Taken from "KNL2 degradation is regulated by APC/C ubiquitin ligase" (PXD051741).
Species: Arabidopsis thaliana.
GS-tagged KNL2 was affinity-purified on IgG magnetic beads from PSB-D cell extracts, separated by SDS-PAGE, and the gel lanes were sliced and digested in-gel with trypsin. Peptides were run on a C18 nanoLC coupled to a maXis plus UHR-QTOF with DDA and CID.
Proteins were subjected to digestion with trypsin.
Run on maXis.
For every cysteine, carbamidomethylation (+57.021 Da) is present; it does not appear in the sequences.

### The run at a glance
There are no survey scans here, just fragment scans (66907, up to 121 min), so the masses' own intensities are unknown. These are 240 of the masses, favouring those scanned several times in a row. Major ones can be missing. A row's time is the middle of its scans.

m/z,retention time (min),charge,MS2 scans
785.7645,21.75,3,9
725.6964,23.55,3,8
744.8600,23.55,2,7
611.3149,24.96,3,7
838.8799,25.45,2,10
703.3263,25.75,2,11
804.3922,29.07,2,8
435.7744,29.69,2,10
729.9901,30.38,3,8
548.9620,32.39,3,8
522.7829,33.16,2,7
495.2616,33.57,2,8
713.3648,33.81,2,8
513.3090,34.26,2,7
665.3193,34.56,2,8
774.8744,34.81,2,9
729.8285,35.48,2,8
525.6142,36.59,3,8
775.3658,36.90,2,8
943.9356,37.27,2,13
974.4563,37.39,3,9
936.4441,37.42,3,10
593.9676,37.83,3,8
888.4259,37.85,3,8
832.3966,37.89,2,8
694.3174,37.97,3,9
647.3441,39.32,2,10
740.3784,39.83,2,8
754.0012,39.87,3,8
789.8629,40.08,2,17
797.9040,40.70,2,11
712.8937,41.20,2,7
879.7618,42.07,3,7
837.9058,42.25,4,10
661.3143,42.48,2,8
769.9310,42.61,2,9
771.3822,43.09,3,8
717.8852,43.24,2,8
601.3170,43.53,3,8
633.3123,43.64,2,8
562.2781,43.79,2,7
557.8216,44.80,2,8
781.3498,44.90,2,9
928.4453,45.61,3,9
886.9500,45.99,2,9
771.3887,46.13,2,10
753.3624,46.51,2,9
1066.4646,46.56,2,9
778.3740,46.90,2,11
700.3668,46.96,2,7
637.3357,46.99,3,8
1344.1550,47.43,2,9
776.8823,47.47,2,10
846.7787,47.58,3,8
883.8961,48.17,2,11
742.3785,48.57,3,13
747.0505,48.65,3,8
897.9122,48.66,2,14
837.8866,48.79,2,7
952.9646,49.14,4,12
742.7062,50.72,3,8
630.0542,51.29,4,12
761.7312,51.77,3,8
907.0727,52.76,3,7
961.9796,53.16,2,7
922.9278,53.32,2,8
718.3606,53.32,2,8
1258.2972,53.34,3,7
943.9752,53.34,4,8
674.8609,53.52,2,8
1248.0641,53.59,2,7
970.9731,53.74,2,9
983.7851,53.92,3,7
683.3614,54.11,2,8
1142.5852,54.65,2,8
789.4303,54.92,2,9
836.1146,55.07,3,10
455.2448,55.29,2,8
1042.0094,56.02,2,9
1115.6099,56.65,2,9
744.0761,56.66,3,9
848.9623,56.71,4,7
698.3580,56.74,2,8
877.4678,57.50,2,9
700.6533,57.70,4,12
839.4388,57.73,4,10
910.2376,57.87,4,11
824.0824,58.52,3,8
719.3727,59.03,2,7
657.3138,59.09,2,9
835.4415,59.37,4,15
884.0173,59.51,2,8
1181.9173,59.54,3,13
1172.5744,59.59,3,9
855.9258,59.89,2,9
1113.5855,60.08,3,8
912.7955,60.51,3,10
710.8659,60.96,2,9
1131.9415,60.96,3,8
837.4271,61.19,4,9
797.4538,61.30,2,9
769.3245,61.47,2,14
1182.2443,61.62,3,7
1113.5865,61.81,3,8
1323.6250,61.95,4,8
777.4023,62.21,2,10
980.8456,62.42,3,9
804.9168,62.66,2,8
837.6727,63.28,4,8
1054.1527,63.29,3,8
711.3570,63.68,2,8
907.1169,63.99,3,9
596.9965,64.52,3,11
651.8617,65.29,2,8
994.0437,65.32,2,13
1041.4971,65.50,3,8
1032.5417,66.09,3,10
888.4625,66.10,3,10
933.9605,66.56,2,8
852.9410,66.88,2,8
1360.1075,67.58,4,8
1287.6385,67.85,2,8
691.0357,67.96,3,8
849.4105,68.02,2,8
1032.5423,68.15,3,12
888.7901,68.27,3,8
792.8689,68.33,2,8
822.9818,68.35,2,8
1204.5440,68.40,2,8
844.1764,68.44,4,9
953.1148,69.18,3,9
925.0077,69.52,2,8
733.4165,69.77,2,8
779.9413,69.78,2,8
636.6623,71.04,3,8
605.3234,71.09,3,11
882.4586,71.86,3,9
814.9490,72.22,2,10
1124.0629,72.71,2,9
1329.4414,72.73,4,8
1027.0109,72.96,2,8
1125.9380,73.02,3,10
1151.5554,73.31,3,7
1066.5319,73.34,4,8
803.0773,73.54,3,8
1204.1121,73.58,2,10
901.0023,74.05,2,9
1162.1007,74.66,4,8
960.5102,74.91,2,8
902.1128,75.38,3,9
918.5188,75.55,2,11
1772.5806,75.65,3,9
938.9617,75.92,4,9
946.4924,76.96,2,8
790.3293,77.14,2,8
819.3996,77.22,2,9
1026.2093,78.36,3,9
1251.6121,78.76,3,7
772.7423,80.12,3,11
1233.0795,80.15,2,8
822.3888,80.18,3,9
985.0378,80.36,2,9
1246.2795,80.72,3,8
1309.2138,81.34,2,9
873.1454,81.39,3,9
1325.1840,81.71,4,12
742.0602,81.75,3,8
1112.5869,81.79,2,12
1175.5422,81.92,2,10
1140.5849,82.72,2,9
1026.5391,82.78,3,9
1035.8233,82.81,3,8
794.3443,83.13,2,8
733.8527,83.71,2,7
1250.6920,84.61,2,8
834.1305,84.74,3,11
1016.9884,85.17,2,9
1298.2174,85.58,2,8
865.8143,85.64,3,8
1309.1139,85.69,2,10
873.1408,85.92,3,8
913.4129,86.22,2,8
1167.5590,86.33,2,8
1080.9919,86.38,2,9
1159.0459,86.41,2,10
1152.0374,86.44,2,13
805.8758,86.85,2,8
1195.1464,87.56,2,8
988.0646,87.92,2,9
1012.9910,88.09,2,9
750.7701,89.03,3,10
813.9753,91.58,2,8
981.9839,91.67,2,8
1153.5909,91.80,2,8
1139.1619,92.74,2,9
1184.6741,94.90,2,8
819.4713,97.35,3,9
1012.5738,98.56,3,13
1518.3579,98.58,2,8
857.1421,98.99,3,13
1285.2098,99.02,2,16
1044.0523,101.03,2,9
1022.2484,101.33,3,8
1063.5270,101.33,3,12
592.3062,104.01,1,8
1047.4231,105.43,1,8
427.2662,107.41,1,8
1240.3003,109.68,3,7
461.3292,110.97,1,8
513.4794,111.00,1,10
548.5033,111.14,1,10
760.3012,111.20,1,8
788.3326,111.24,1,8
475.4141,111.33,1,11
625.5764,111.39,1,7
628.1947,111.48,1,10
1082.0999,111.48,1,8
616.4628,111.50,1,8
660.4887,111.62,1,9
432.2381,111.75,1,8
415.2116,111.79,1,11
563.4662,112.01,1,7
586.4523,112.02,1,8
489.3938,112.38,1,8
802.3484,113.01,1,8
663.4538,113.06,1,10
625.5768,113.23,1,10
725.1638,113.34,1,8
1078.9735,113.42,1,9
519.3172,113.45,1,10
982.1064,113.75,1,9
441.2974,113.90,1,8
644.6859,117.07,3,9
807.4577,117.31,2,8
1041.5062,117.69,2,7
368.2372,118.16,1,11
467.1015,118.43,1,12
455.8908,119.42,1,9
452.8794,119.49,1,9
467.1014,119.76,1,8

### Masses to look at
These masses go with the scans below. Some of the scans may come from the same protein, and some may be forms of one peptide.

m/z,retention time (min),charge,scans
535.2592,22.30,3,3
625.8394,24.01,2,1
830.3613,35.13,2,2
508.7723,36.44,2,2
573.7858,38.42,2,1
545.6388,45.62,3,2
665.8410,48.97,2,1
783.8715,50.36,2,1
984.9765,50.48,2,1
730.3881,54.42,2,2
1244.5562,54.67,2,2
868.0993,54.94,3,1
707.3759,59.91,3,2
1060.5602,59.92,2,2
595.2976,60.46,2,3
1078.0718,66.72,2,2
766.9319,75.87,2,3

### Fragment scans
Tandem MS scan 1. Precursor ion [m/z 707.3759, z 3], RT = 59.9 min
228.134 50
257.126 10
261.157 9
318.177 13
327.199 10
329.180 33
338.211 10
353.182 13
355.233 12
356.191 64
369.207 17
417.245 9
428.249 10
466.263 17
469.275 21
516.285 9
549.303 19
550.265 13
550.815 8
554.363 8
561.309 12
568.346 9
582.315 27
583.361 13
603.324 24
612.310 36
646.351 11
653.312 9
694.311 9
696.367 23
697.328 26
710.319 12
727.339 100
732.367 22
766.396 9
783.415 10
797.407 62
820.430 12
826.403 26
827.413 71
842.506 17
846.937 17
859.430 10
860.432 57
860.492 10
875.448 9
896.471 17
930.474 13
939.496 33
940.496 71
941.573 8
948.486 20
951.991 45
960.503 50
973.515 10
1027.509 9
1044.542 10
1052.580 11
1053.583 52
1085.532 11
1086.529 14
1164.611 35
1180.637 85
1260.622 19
Sequence: TVQVVPHVTDAIQEWIER
Reliability: 0.99
From: CTP synthase (C24_LOCUS12424, A0A5S9XBQ0)
Assigned peaks: int VQV = 327.199 | b3 = 329.180 | y3 = 417.245 | b4 = 428.249 | int PHVTD = 550.265 | y4 = 603.324 | y5 = 732.367 | y13++ = 797.407 | y14++ = 846.937 | y6 = 860.432 | b8 = 860.492 | y15++ = 896.471 | y16-NH3++ = 951.991 | y16++ = 960.503 | y7 = 973.515 | y8-NH3 = 1027.509 | y8 = 1044.542 | y10 = 1260.622

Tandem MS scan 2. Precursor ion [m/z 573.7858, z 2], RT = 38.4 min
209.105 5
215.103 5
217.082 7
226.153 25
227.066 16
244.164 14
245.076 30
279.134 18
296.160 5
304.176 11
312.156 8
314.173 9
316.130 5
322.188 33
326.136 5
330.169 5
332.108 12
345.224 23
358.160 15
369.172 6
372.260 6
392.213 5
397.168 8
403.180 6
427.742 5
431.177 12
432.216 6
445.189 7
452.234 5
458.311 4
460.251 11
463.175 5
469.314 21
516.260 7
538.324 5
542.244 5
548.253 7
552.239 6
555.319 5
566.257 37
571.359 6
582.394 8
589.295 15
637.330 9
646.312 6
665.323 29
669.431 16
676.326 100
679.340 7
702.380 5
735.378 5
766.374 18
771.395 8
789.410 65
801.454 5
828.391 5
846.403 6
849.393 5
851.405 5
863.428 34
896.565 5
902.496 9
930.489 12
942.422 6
Sequence: EDILSEDVAR
Reliability: 0.99
From: non-specific serine/threonine protein kinase (MYH9.10, F4KFD4)
Assigned peaks: a2 = 217.082 | b2-H2O = 227.066 | b2 = 245.076 | a3 = 330.169 | int SED = 332.108 | y3 = 345.224 | b3 = 358.160 | int SEDV = 431.177 | int LSED = 445.189 | y4 = 460.251 | y5 = 589.295 | y6 = 676.326 | y7-H2O = 771.395 | y7 = 789.410 | y8 = 902.496

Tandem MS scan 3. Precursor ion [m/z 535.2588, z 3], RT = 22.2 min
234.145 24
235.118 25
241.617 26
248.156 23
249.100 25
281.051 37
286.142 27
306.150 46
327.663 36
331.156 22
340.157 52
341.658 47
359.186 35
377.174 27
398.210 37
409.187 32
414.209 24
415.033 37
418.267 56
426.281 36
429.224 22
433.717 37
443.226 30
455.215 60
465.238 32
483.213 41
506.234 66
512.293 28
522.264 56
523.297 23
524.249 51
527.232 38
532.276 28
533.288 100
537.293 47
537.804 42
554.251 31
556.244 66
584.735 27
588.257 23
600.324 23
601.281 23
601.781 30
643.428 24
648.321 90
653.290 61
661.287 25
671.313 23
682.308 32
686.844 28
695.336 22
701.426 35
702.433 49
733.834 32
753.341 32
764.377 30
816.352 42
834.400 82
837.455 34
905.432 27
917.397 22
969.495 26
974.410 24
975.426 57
Sequence: QHPHAQAWDDALSK
Reliability: 0.99
From: Phosphomethylpyrimidine synthase, chloroplastic (THIC, O82392)
Assigned peaks: y2 = 234.145 | b4-H2O++ = 241.617 | b2-NH3 = 249.100 | b5++ = 286.142 | b6-NH3++ = 341.658 | b7-NH3++ = 377.174 | y7-NH3++ = 409.187 | y4 = 418.267 | b4-NH3 = 483.213 | b9-H2O++ = 527.232 | y5 = 533.288 | b5-NH3 = 554.251 | y6 = 648.321 | b6-NH3 = 682.308 | b7-NH3 = 753.341 | y7 = 834.400 | y8 = 905.432
Probably co-isolated: SM[Oxidation]AALHGTYEEGYR, charge 3, m/z 534.24; its peaks: y4 = 524.249 | y5 = 653.290 | y6 = 816.352 | y7 = 917.397

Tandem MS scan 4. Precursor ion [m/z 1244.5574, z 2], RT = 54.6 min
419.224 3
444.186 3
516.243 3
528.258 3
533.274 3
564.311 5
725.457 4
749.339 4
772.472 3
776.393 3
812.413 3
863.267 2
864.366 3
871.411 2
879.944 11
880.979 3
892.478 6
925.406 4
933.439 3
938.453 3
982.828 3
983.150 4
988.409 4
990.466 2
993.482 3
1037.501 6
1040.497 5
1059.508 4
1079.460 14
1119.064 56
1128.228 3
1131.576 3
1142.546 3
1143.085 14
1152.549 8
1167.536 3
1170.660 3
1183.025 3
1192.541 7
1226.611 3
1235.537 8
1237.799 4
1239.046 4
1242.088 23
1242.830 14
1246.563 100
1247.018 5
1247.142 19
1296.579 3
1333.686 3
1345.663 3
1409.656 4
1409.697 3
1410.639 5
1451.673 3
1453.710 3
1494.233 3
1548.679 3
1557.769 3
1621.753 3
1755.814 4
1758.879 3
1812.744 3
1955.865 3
Sequence: YSSLLLEDDEMLSQDSENQSGK
Reliability: 0.90
From: non-specific serine/threonine protein kinase (MYH9.10, F4KFD4)
Assigned peaks: y4 = 419.224 | y5-NH3 = 516.243 | y5 = 533.274 | b5 = 564.311 | y7 = 749.339 | y8 = 864.366 | y10 = 1079.460 | y11 = 1192.541 | precursor-H2O++ = 1235.537 | b11 = 1296.579 | b12 = 1409.656 | b17 = 1955.865

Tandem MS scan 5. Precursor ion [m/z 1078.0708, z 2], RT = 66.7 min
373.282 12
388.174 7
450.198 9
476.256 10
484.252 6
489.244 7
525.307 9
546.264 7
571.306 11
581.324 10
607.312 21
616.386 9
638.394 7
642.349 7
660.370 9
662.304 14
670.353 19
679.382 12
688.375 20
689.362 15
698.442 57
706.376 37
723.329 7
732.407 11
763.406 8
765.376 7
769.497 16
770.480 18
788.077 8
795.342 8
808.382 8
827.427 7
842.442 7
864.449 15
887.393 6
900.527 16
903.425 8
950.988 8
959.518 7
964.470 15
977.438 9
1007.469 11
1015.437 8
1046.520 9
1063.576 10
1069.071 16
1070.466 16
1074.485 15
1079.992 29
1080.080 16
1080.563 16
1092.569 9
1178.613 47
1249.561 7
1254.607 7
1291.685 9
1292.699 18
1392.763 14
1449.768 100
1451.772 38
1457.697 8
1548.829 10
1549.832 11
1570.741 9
Sequence: ALAYSTVGTLDYMAPEVLLK
Reliability: 0.99
From: non-specific serine/threonine protein kinase (MYH9.10, F4KFD4)
Assigned peaks: y3 = 373.282 | b6 = 607.312 | b7-H2O = 688.375 | y6 = 698.442 | b7 = 706.376 | b8 = 763.406 | y7 = 769.497 | b9 = 864.449 | y8 = 900.527 | b10-H2O = 959.518 | y9 = 1063.576 | precursor-H2O++ = 1069.071 | b11 = 1092.569 | y10 = 1178.613 | y11 = 1291.685 | y12 = 1392.763 | y13 = 1449.768 | b14 = 1457.697 | y14 = 1548.829 | y14 M+1 = 1549.832

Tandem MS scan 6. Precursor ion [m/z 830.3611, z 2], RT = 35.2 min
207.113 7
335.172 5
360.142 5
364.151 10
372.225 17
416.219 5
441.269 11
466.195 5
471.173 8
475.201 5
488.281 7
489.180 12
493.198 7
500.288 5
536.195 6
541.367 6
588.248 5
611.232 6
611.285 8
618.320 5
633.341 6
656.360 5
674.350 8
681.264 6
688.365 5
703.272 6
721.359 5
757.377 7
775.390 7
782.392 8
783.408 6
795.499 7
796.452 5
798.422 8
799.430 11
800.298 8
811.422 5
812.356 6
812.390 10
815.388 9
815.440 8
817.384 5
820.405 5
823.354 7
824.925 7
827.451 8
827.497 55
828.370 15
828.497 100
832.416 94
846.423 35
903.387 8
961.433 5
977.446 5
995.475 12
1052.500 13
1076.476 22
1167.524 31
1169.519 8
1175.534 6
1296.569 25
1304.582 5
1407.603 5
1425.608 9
Sequence: YAEEN[Deamidated]GYGSAEEAIR
Reliability: 0.99
From: Phosphomethylpyrimidine synthase, chloroplastic (THIC, O82392)
Assigned peaks: a2 = 207.113 | b3 = 364.151 | y4 = 488.281 | b4 = 493.198 | y6 = 688.365 | y7-H2O = 757.377 | y7 = 775.390 | y8-NH3 = 815.388 | y8 = 832.416 | y9 = 995.475 | y10 = 1052.500 | y11 = 1167.524 | y12 = 1296.569 | y13-H2O = 1407.603 | y13 = 1425.608

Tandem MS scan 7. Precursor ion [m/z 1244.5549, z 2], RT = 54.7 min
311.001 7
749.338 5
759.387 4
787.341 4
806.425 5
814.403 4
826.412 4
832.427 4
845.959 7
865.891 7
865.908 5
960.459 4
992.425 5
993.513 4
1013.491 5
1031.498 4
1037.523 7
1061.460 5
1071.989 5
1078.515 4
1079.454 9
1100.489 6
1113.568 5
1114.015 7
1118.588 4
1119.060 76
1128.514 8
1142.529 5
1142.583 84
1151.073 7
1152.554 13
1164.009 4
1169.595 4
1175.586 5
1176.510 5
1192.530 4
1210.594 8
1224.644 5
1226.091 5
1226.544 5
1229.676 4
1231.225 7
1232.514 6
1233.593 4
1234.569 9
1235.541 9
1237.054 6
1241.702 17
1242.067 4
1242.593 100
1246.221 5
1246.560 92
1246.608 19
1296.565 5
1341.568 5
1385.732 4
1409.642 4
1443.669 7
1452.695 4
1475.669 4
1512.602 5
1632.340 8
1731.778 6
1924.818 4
Same precursor as scan 4 and at about the same time. Recurring here: scan 4's b11, b12, y7, y10 and y11.
Sequence: YSSLLLEDDEMLSQDSENQSGK
Reliability: 0.90
From: non-specific serine/threonine protein kinase (MYH9.10, F4KFD4)
Assigned peaks: y7 = 749.338 | b7 = 806.425 | y9 = 992.425 | y10 = 1079.454 | y11 = 1192.530 | precursor-H2O++ = 1235.541 | b11 = 1296.565 | b12 = 1409.642 | y17 = 1924.818

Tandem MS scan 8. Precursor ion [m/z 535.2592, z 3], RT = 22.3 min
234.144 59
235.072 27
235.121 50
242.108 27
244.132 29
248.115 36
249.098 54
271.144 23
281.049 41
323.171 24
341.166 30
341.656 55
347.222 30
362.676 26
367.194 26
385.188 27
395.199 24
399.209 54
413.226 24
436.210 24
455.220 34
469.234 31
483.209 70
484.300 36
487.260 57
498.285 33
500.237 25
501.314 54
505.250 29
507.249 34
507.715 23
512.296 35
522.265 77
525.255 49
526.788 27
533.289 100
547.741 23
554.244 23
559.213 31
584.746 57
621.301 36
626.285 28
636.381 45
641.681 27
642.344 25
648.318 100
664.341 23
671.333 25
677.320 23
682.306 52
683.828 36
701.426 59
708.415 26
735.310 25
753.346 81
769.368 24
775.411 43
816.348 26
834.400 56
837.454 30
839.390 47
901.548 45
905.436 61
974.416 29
Same precursor as scan 3 and at about the same time. The peaks in common include scan 3's y2, y5, y6, y7 and y8.
Sequence: QHPHAQAWDDALSK
Reliability: 0.99
From: Phosphomethylpyrimidine synthase, chloroplastic (THIC, O82392)
Assigned peaks: y2 = 234.144 | b4-NH3++ = 242.108 | b2-H2O = 248.115 | b2-NH3 = 249.098 | b6-H2O++ = 341.166 | b6-NH3++ = 341.656 | y3 = 347.222 | b4-NH3 = 483.209 | b4 = 500.237 | int PHAQA = 505.250 | y5 = 533.289 | b5-NH3 = 554.244 | b10-H2O++ = 584.746 | y11++ = 621.301 | y6 = 648.318 | b6-NH3 = 682.306 | b7-NH3 = 753.346 | y7 = 834.400 | y8 = 905.436

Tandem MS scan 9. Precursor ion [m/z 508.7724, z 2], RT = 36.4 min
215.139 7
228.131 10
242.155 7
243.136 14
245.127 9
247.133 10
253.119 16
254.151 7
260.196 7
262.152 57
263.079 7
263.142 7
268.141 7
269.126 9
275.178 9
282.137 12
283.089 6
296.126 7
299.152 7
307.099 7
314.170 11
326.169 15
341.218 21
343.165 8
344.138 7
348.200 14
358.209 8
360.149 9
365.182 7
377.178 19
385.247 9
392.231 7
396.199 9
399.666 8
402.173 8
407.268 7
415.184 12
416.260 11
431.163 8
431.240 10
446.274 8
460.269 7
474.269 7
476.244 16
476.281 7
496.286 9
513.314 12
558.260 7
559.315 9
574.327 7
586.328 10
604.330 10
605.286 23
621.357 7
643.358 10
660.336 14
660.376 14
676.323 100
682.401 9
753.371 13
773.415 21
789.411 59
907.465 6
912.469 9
Sequence: NLLAEVDSR
Reliability: 0.99
From: non-specific serine/threonine protein kinase (MYH9.10, F4KFD4)
Assigned peaks: b2 = 228.131 | y2-NH3 = 245.127 | y2 = 262.152 | int LAE = 314.170 | b3 = 341.218 | y3-NH3 = 360.149 | y3 = 377.178 | int AEVD = 415.184 | y4 = 476.244 | y5 = 605.286 | y6 = 676.323 | y7 = 789.411

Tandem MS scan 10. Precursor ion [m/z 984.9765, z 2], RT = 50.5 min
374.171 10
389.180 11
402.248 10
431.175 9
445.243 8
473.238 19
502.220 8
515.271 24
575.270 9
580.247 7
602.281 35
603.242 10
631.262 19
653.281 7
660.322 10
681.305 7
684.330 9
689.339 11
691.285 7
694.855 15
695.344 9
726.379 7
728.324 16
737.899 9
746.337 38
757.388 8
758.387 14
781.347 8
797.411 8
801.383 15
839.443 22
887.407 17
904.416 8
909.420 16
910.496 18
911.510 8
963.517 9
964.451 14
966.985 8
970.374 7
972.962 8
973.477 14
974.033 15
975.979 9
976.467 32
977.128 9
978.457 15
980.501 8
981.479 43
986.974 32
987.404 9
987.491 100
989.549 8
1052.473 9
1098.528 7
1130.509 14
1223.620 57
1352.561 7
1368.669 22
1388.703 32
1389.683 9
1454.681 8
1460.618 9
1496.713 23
Sequence: FPEVEGSPSEAPQVGPWR
Reliability: 0.90
From: non-specific serine/threonine protein kinase (MYH9.10, F4KFD4)
Assigned peaks: b3 = 374.171 | a4 = 445.243 | b4 = 473.238 | y4 = 515.271 | b5 = 602.281 | y13++ = 684.330 | b7-H2O = 728.324 | b7 = 746.337 | y7 = 839.443 | y8 = 910.496 | precursor-H2O++ = 975.979 | precursor-NH3++ = 976.467 | b11 = 1130.509 | y11 = 1223.620 | b14 = 1454.681 | y14 = 1496.713

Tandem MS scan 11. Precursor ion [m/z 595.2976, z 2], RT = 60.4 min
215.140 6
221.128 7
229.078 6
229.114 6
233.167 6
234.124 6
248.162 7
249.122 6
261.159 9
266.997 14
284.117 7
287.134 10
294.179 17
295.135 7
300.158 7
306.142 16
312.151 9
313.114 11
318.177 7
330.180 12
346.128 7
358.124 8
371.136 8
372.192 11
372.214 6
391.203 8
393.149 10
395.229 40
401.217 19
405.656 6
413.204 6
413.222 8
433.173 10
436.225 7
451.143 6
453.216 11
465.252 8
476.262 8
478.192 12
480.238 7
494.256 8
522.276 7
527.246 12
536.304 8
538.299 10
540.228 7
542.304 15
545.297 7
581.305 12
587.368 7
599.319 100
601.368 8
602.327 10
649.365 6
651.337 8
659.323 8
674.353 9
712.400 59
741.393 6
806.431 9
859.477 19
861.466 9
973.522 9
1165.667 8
Sequence: DTNFIGFTFK
Reliability: 0.99
From: non-specific serine/threonine protein kinase (MYH9.10, F4KFD4)
Assigned peaks: int FT-CO = 221.128 | int FI-CO = 233.167 | int FT = 249.122 | int FI = 261.159 | y2 = 294.179 | y5++ = 300.158 | int GFT = 306.142 | b3-H2O = 313.114 | y3 = 395.229 | int GFTF = 453.216 | int FIGF = 465.252 | b4 = 478.192 | y4 = 542.304 | y5-H2O = 581.305 | y5 = 599.319 | y6 = 712.400 | y7 = 859.477 | y8 = 973.522

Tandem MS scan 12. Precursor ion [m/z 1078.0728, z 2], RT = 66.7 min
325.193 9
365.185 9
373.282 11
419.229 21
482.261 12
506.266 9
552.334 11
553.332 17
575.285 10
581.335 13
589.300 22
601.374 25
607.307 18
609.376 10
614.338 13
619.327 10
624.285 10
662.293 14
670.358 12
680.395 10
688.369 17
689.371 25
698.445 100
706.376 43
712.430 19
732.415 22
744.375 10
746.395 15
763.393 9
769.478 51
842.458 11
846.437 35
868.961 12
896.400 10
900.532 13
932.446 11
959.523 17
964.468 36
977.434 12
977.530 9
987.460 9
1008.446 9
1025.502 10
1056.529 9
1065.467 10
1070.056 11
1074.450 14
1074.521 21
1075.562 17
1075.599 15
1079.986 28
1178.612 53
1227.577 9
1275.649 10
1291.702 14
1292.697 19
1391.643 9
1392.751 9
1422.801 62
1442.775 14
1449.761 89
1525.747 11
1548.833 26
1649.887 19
The same precursor as scan 5 and at about the same time. Recurring here: that scan's y3, y6, y8, y10, y11, y12, y13 and y14.
Sequence: ALAYSTVGTLDYMAPEVLLK
Reliability: 0.99
From: non-specific serine/threonine protein kinase (MYH9.10, F4KFD4)
Assigned peaks: y3 = 373.282 | b4 = 419.229 | b5 = 506.266 | b6-H2O = 589.300 | b6 = 607.307 | b7-H2O = 688.369 | y6 = 698.445 | b7 = 706.376 | b8 = 763.393 | y7 = 769.478 | b9-H2O = 846.437 | y16++ = 868.961 | y8 = 900.532 | b10-H2O = 959.523 | b10 = 977.530 | y10 = 1178.612 | y11 = 1291.702 | y11 M+1 = 1292.697 | y12 = 1392.751 | y13 = 1449.761 | y14 = 1548.833 | y15 = 1649.887
Probably co-isolated: VFAAVLMPGSSSPVVPVIEVR, charge 2, m/z 1077.60; its peaks: b6 = 601.374 | b7 = 732.415 | y14 = 1422.801 | b15 = 1442.775

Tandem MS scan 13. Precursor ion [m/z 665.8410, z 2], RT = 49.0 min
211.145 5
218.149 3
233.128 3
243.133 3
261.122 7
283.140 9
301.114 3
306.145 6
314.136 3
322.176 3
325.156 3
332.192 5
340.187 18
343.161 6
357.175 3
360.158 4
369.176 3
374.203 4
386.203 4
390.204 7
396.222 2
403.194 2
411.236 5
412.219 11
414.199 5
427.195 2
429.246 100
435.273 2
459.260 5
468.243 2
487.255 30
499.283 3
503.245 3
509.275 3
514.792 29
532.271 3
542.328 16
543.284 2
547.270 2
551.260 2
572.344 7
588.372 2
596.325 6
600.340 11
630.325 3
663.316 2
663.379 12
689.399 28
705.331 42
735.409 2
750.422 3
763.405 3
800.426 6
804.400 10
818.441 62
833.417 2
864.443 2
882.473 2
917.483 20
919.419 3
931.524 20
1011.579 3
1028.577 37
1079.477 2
Sequence: GADGILVPGGFGDR
Reliability: 0.90
From: CTP synthase (C24_LOCUS12424, A0A5S9XBQ0)
Assigned peaks: b4 = 301.114 | a5 = 386.203 | b5 = 414.199 | b6-H2O = 509.275 | y5 = 551.260 | y7 = 705.331 | y8 = 804.400 | y9 = 917.483

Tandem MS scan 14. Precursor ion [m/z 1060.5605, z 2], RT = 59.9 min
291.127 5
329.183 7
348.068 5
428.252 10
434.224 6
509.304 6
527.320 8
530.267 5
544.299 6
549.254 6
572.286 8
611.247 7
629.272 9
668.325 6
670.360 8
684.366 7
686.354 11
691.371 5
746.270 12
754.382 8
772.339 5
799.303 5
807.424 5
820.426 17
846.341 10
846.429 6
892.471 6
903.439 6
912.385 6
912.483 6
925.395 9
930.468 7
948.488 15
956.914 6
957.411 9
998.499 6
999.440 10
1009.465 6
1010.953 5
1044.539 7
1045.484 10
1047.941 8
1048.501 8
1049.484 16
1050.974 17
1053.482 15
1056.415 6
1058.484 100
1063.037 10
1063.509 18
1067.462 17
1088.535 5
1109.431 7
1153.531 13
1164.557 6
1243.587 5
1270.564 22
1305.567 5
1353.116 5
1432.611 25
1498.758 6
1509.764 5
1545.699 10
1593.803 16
Same neutral mass as scan 1, in a different charge state and at about the same time. The peaks in common include scan 1's b3, b4 and y8.
Sequence: TVQVVPHVTDAIQEWIER
Reliability: 0.60
Runners-up: none of these, probability 0.40
From: CTP synthase (C24_LOCUS12424, A0A5S9XBQ0), if the peptide is right
Assigned peaks: b3 = 329.183 | b4 = 428.252 | b5-H2O = 509.304 | b5 = 527.320 | y8 = 1044.539 | y10-NH3 = 1243.587 | y13 = 1593.803
Probably co-isolated: LNNMVISMFGECSSITDAK, charge 2, m/z 1058.99; its peaks: y4 = 434.224 | b5 = 572.286 | b8 = 903.439 | y10 = 1067.462 | y13 = 1432.611 | y14 = 1545.699

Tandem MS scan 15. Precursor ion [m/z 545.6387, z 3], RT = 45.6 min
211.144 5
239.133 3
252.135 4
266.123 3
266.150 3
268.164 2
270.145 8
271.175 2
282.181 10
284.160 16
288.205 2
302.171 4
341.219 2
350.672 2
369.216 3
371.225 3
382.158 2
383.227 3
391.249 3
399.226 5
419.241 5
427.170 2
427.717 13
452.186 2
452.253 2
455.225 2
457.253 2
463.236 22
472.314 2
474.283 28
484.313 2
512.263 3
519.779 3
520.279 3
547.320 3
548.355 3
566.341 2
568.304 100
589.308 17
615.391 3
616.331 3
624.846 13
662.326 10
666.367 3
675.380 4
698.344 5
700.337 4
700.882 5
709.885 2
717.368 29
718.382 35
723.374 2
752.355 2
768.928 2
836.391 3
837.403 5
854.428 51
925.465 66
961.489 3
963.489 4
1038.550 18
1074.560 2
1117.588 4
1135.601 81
Sequence: no reliable match

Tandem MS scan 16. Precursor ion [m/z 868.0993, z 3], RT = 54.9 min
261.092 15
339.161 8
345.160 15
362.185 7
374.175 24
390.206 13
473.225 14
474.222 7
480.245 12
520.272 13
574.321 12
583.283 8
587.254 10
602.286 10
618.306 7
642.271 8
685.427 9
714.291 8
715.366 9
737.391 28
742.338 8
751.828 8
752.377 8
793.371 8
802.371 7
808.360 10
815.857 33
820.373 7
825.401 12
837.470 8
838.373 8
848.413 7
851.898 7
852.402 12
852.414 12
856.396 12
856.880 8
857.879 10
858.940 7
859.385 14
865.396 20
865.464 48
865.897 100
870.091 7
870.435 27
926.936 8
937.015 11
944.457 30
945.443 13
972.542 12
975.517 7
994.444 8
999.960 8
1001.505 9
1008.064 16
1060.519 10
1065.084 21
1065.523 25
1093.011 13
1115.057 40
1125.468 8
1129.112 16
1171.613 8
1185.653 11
Sequence: MEIVELPSHPYFVGAQFHPEFK
Reliability: 0.90
From: CTP synthase (C24_LOCUS12424, A0A5S9XBQ0)
Assigned peaks: b2 = 261.092 | b3 = 374.175 | y4 = 520.272 | b5 = 602.286 | b6 = 715.366 | y14++ = 852.414 | y16++ = 944.457 | y9 = 1060.519 | y18++ = 1065.523 | y19++ = 1115.057 | y20++ = 1171.613

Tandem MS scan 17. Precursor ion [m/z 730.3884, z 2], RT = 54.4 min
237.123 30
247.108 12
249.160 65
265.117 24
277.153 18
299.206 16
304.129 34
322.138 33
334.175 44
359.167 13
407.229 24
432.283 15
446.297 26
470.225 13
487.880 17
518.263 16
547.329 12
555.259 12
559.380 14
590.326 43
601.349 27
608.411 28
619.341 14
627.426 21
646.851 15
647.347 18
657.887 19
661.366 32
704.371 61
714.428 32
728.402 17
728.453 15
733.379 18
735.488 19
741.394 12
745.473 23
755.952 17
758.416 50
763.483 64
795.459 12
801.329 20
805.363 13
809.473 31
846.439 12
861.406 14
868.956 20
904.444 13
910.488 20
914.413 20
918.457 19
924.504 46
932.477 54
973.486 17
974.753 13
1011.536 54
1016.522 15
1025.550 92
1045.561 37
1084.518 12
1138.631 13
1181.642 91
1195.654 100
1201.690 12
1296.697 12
Sequence: YTGLTDSYLSVLK
Reliability: 0.99
From: CTP synthase (C24_LOCUS12424, A0A5S9XBQ0)
Assigned peaks: a2 = 237.123 | b2-H2O = 247.108 | b2 = 265.117 | b3-H2O = 304.129 | b3 = 322.138 | y4 = 446.297 | b5-H2O = 518.263 | y5 = 559.380 | y7 = 809.473 | y8 = 924.504 | y9 = 1025.550 | y10 = 1138.631 | y11 = 1195.654 | y12 = 1296.697

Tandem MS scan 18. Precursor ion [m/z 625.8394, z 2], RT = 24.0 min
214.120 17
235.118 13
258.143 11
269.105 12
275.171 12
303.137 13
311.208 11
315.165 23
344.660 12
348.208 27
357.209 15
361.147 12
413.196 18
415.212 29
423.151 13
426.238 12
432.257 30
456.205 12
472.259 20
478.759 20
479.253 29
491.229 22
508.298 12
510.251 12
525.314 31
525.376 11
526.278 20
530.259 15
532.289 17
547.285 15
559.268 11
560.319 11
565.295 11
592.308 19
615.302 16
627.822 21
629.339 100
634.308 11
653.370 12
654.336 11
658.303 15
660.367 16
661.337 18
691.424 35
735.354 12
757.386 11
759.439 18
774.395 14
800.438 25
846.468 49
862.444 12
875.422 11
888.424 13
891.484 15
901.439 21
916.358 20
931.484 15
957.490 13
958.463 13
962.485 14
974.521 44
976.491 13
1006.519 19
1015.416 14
Sequence: IYQSVLDKER
Reliability: 0.50
Runners-up: IYQSVIDKER, probability 0.50
From: CTP synthase (C24_LOCUS12424, A0A5S9XBQ0)
Assigned peaks (first sequence): int QSV = 315.165 | y3 = 432.257 | y8-H2O++ = 478.759 | y8-NH3++ = 479.253 | y4-NH3 = 530.259 | y4 = 547.285 | y5 = 660.367 | y6 = 759.439 | y7 = 846.468 | y8-NH3 = 957.490 | y8 = 974.521

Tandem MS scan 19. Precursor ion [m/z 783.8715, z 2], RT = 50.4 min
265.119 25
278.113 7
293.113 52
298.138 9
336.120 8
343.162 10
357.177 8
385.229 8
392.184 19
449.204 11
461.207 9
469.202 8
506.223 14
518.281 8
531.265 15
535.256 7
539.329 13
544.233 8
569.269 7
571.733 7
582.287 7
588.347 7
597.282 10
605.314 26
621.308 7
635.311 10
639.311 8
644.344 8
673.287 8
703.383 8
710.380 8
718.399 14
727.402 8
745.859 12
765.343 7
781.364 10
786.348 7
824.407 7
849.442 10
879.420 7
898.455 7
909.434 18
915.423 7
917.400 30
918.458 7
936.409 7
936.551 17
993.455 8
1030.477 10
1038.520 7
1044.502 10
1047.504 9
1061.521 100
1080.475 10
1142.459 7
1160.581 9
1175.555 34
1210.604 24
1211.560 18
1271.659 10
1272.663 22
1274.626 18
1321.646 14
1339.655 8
Sequence: YEVNPDMISEIEK
Reliability: 0.99
From: CTP synthase (C24_LOCUS12424, A0A5S9XBQ0)
Assigned peaks: a2 = 265.119 | b2 = 293.113 | int EVN = 343.162 | b3 = 392.184 | int MISE = 461.207 | b4 = 506.223 | y4 = 518.281 | y9++ = 531.265 | y5 = 605.314 | int PDMISE = 673.287 | y6 = 718.399 | y7 = 849.442 | y9-NH3 = 1044.502 | y9 = 1061.521 | y10 = 1175.555 | y11 = 1274.626

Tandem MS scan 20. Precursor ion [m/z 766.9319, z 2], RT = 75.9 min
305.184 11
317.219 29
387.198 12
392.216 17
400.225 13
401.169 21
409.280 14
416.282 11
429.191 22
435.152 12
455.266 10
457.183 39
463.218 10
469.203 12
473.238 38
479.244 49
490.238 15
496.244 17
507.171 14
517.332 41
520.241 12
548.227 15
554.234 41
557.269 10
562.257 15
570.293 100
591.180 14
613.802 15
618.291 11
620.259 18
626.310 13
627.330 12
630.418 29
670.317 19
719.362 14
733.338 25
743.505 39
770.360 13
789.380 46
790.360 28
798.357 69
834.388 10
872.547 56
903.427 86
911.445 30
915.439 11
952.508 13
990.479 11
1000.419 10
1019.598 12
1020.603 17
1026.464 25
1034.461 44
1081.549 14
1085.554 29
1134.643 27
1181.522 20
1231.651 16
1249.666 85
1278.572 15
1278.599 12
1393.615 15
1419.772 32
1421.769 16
Sequence: IGIDDFELLTVIGK
Reliability: 0.99
From: non-specific serine/threonine protein kinase (MYH9.10, F4KFD4)
Assigned peaks: y3 = 317.219 | int GIDD = 401.169 | y4 = 416.282 | b5-H2O = 496.244 | int DDFE = 507.171 | y5 = 517.332 | y6 = 630.418 | y7 = 743.505 | b7 = 790.360 | y8 = 872.547 | y9 = 1019.598 | y10 = 1134.643 | y11-H2O = 1231.651 | y11 = 1249.666 | y13 = 1419.772

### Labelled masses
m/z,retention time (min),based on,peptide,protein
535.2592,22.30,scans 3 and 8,QHPHAQAWDDALSK,THIC
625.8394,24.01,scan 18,IYQSVLDKER (I or L uncertain),CTP synthase (A0A5S9XBQ0)
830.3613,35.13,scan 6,YAEEN[Deamidated]GYGSAEEAIR,THIC
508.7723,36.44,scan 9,NLLAEVDSR,MYH9.10
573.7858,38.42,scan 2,EDILSEDVAR,MYH9.10
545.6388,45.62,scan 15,no label,-
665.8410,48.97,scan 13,GADGILVPGGFGDR,CTP synthase (A0A5S9XBQ0)
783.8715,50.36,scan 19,YEVNPDMISEIEK,CTP synthase (A0A5S9XBQ0)
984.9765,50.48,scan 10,FPEVEGSPSEAPQVGPWR,MYH9.10
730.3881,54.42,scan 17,YTGLTDSYLSVLK,CTP synthase (A0A5S9XBQ0)
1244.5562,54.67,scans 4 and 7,YSSLLLEDDEMLSQDSENQSGK,MYH9.10
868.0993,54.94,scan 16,MEIVELPSHPYFVGAQFHPEFK,CTP synthase (A0A5S9XBQ0)
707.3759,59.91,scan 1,TVQVVPHVTDAIQEWIER,CTP synthase (A0A5S9XBQ0)
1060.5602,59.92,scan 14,TVQVVPHVTDAIQEWIER (uncertain),"CTP synthase (A0A5S9XBQ0), if the peptide is right"
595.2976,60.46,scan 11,DTNFIGFTFK,MYH9.10
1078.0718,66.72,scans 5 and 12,ALAYSTVGTLDYMAPEVLLK,MYH9.10
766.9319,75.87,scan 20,IGIDDFELLTVIGK,MYH9.10

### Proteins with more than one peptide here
- Scans 1, 13, 16, 17, 18 and 19: 6 peptides of CTP synthase (C24_LOCUS12424, A0A5S9XBQ0). These scans cover residues 106-115, 123-140, 318-330, 374-387, 493-505 and 520-541 of its 604 residues. Scan 14 may belong here too.
- Scans 2, 4, 5, 7, 9, 10, 11, 12 and 20: 7 peptides of non-specific serine/threonine protein kinase (MYH9.10, F4KFD4). These scans cover residues 97-110, 152-160, 194-203, 254-275, 299-318, 435-452 and 459-468 of its 516 residues.
- Scans 3, 6 and 8: 2 peptides of Phosphomethylpyrimidine synthase, chloroplastic (THIC, O82392). These scans cover residues 518-531 and 589-603 of its 644 residues.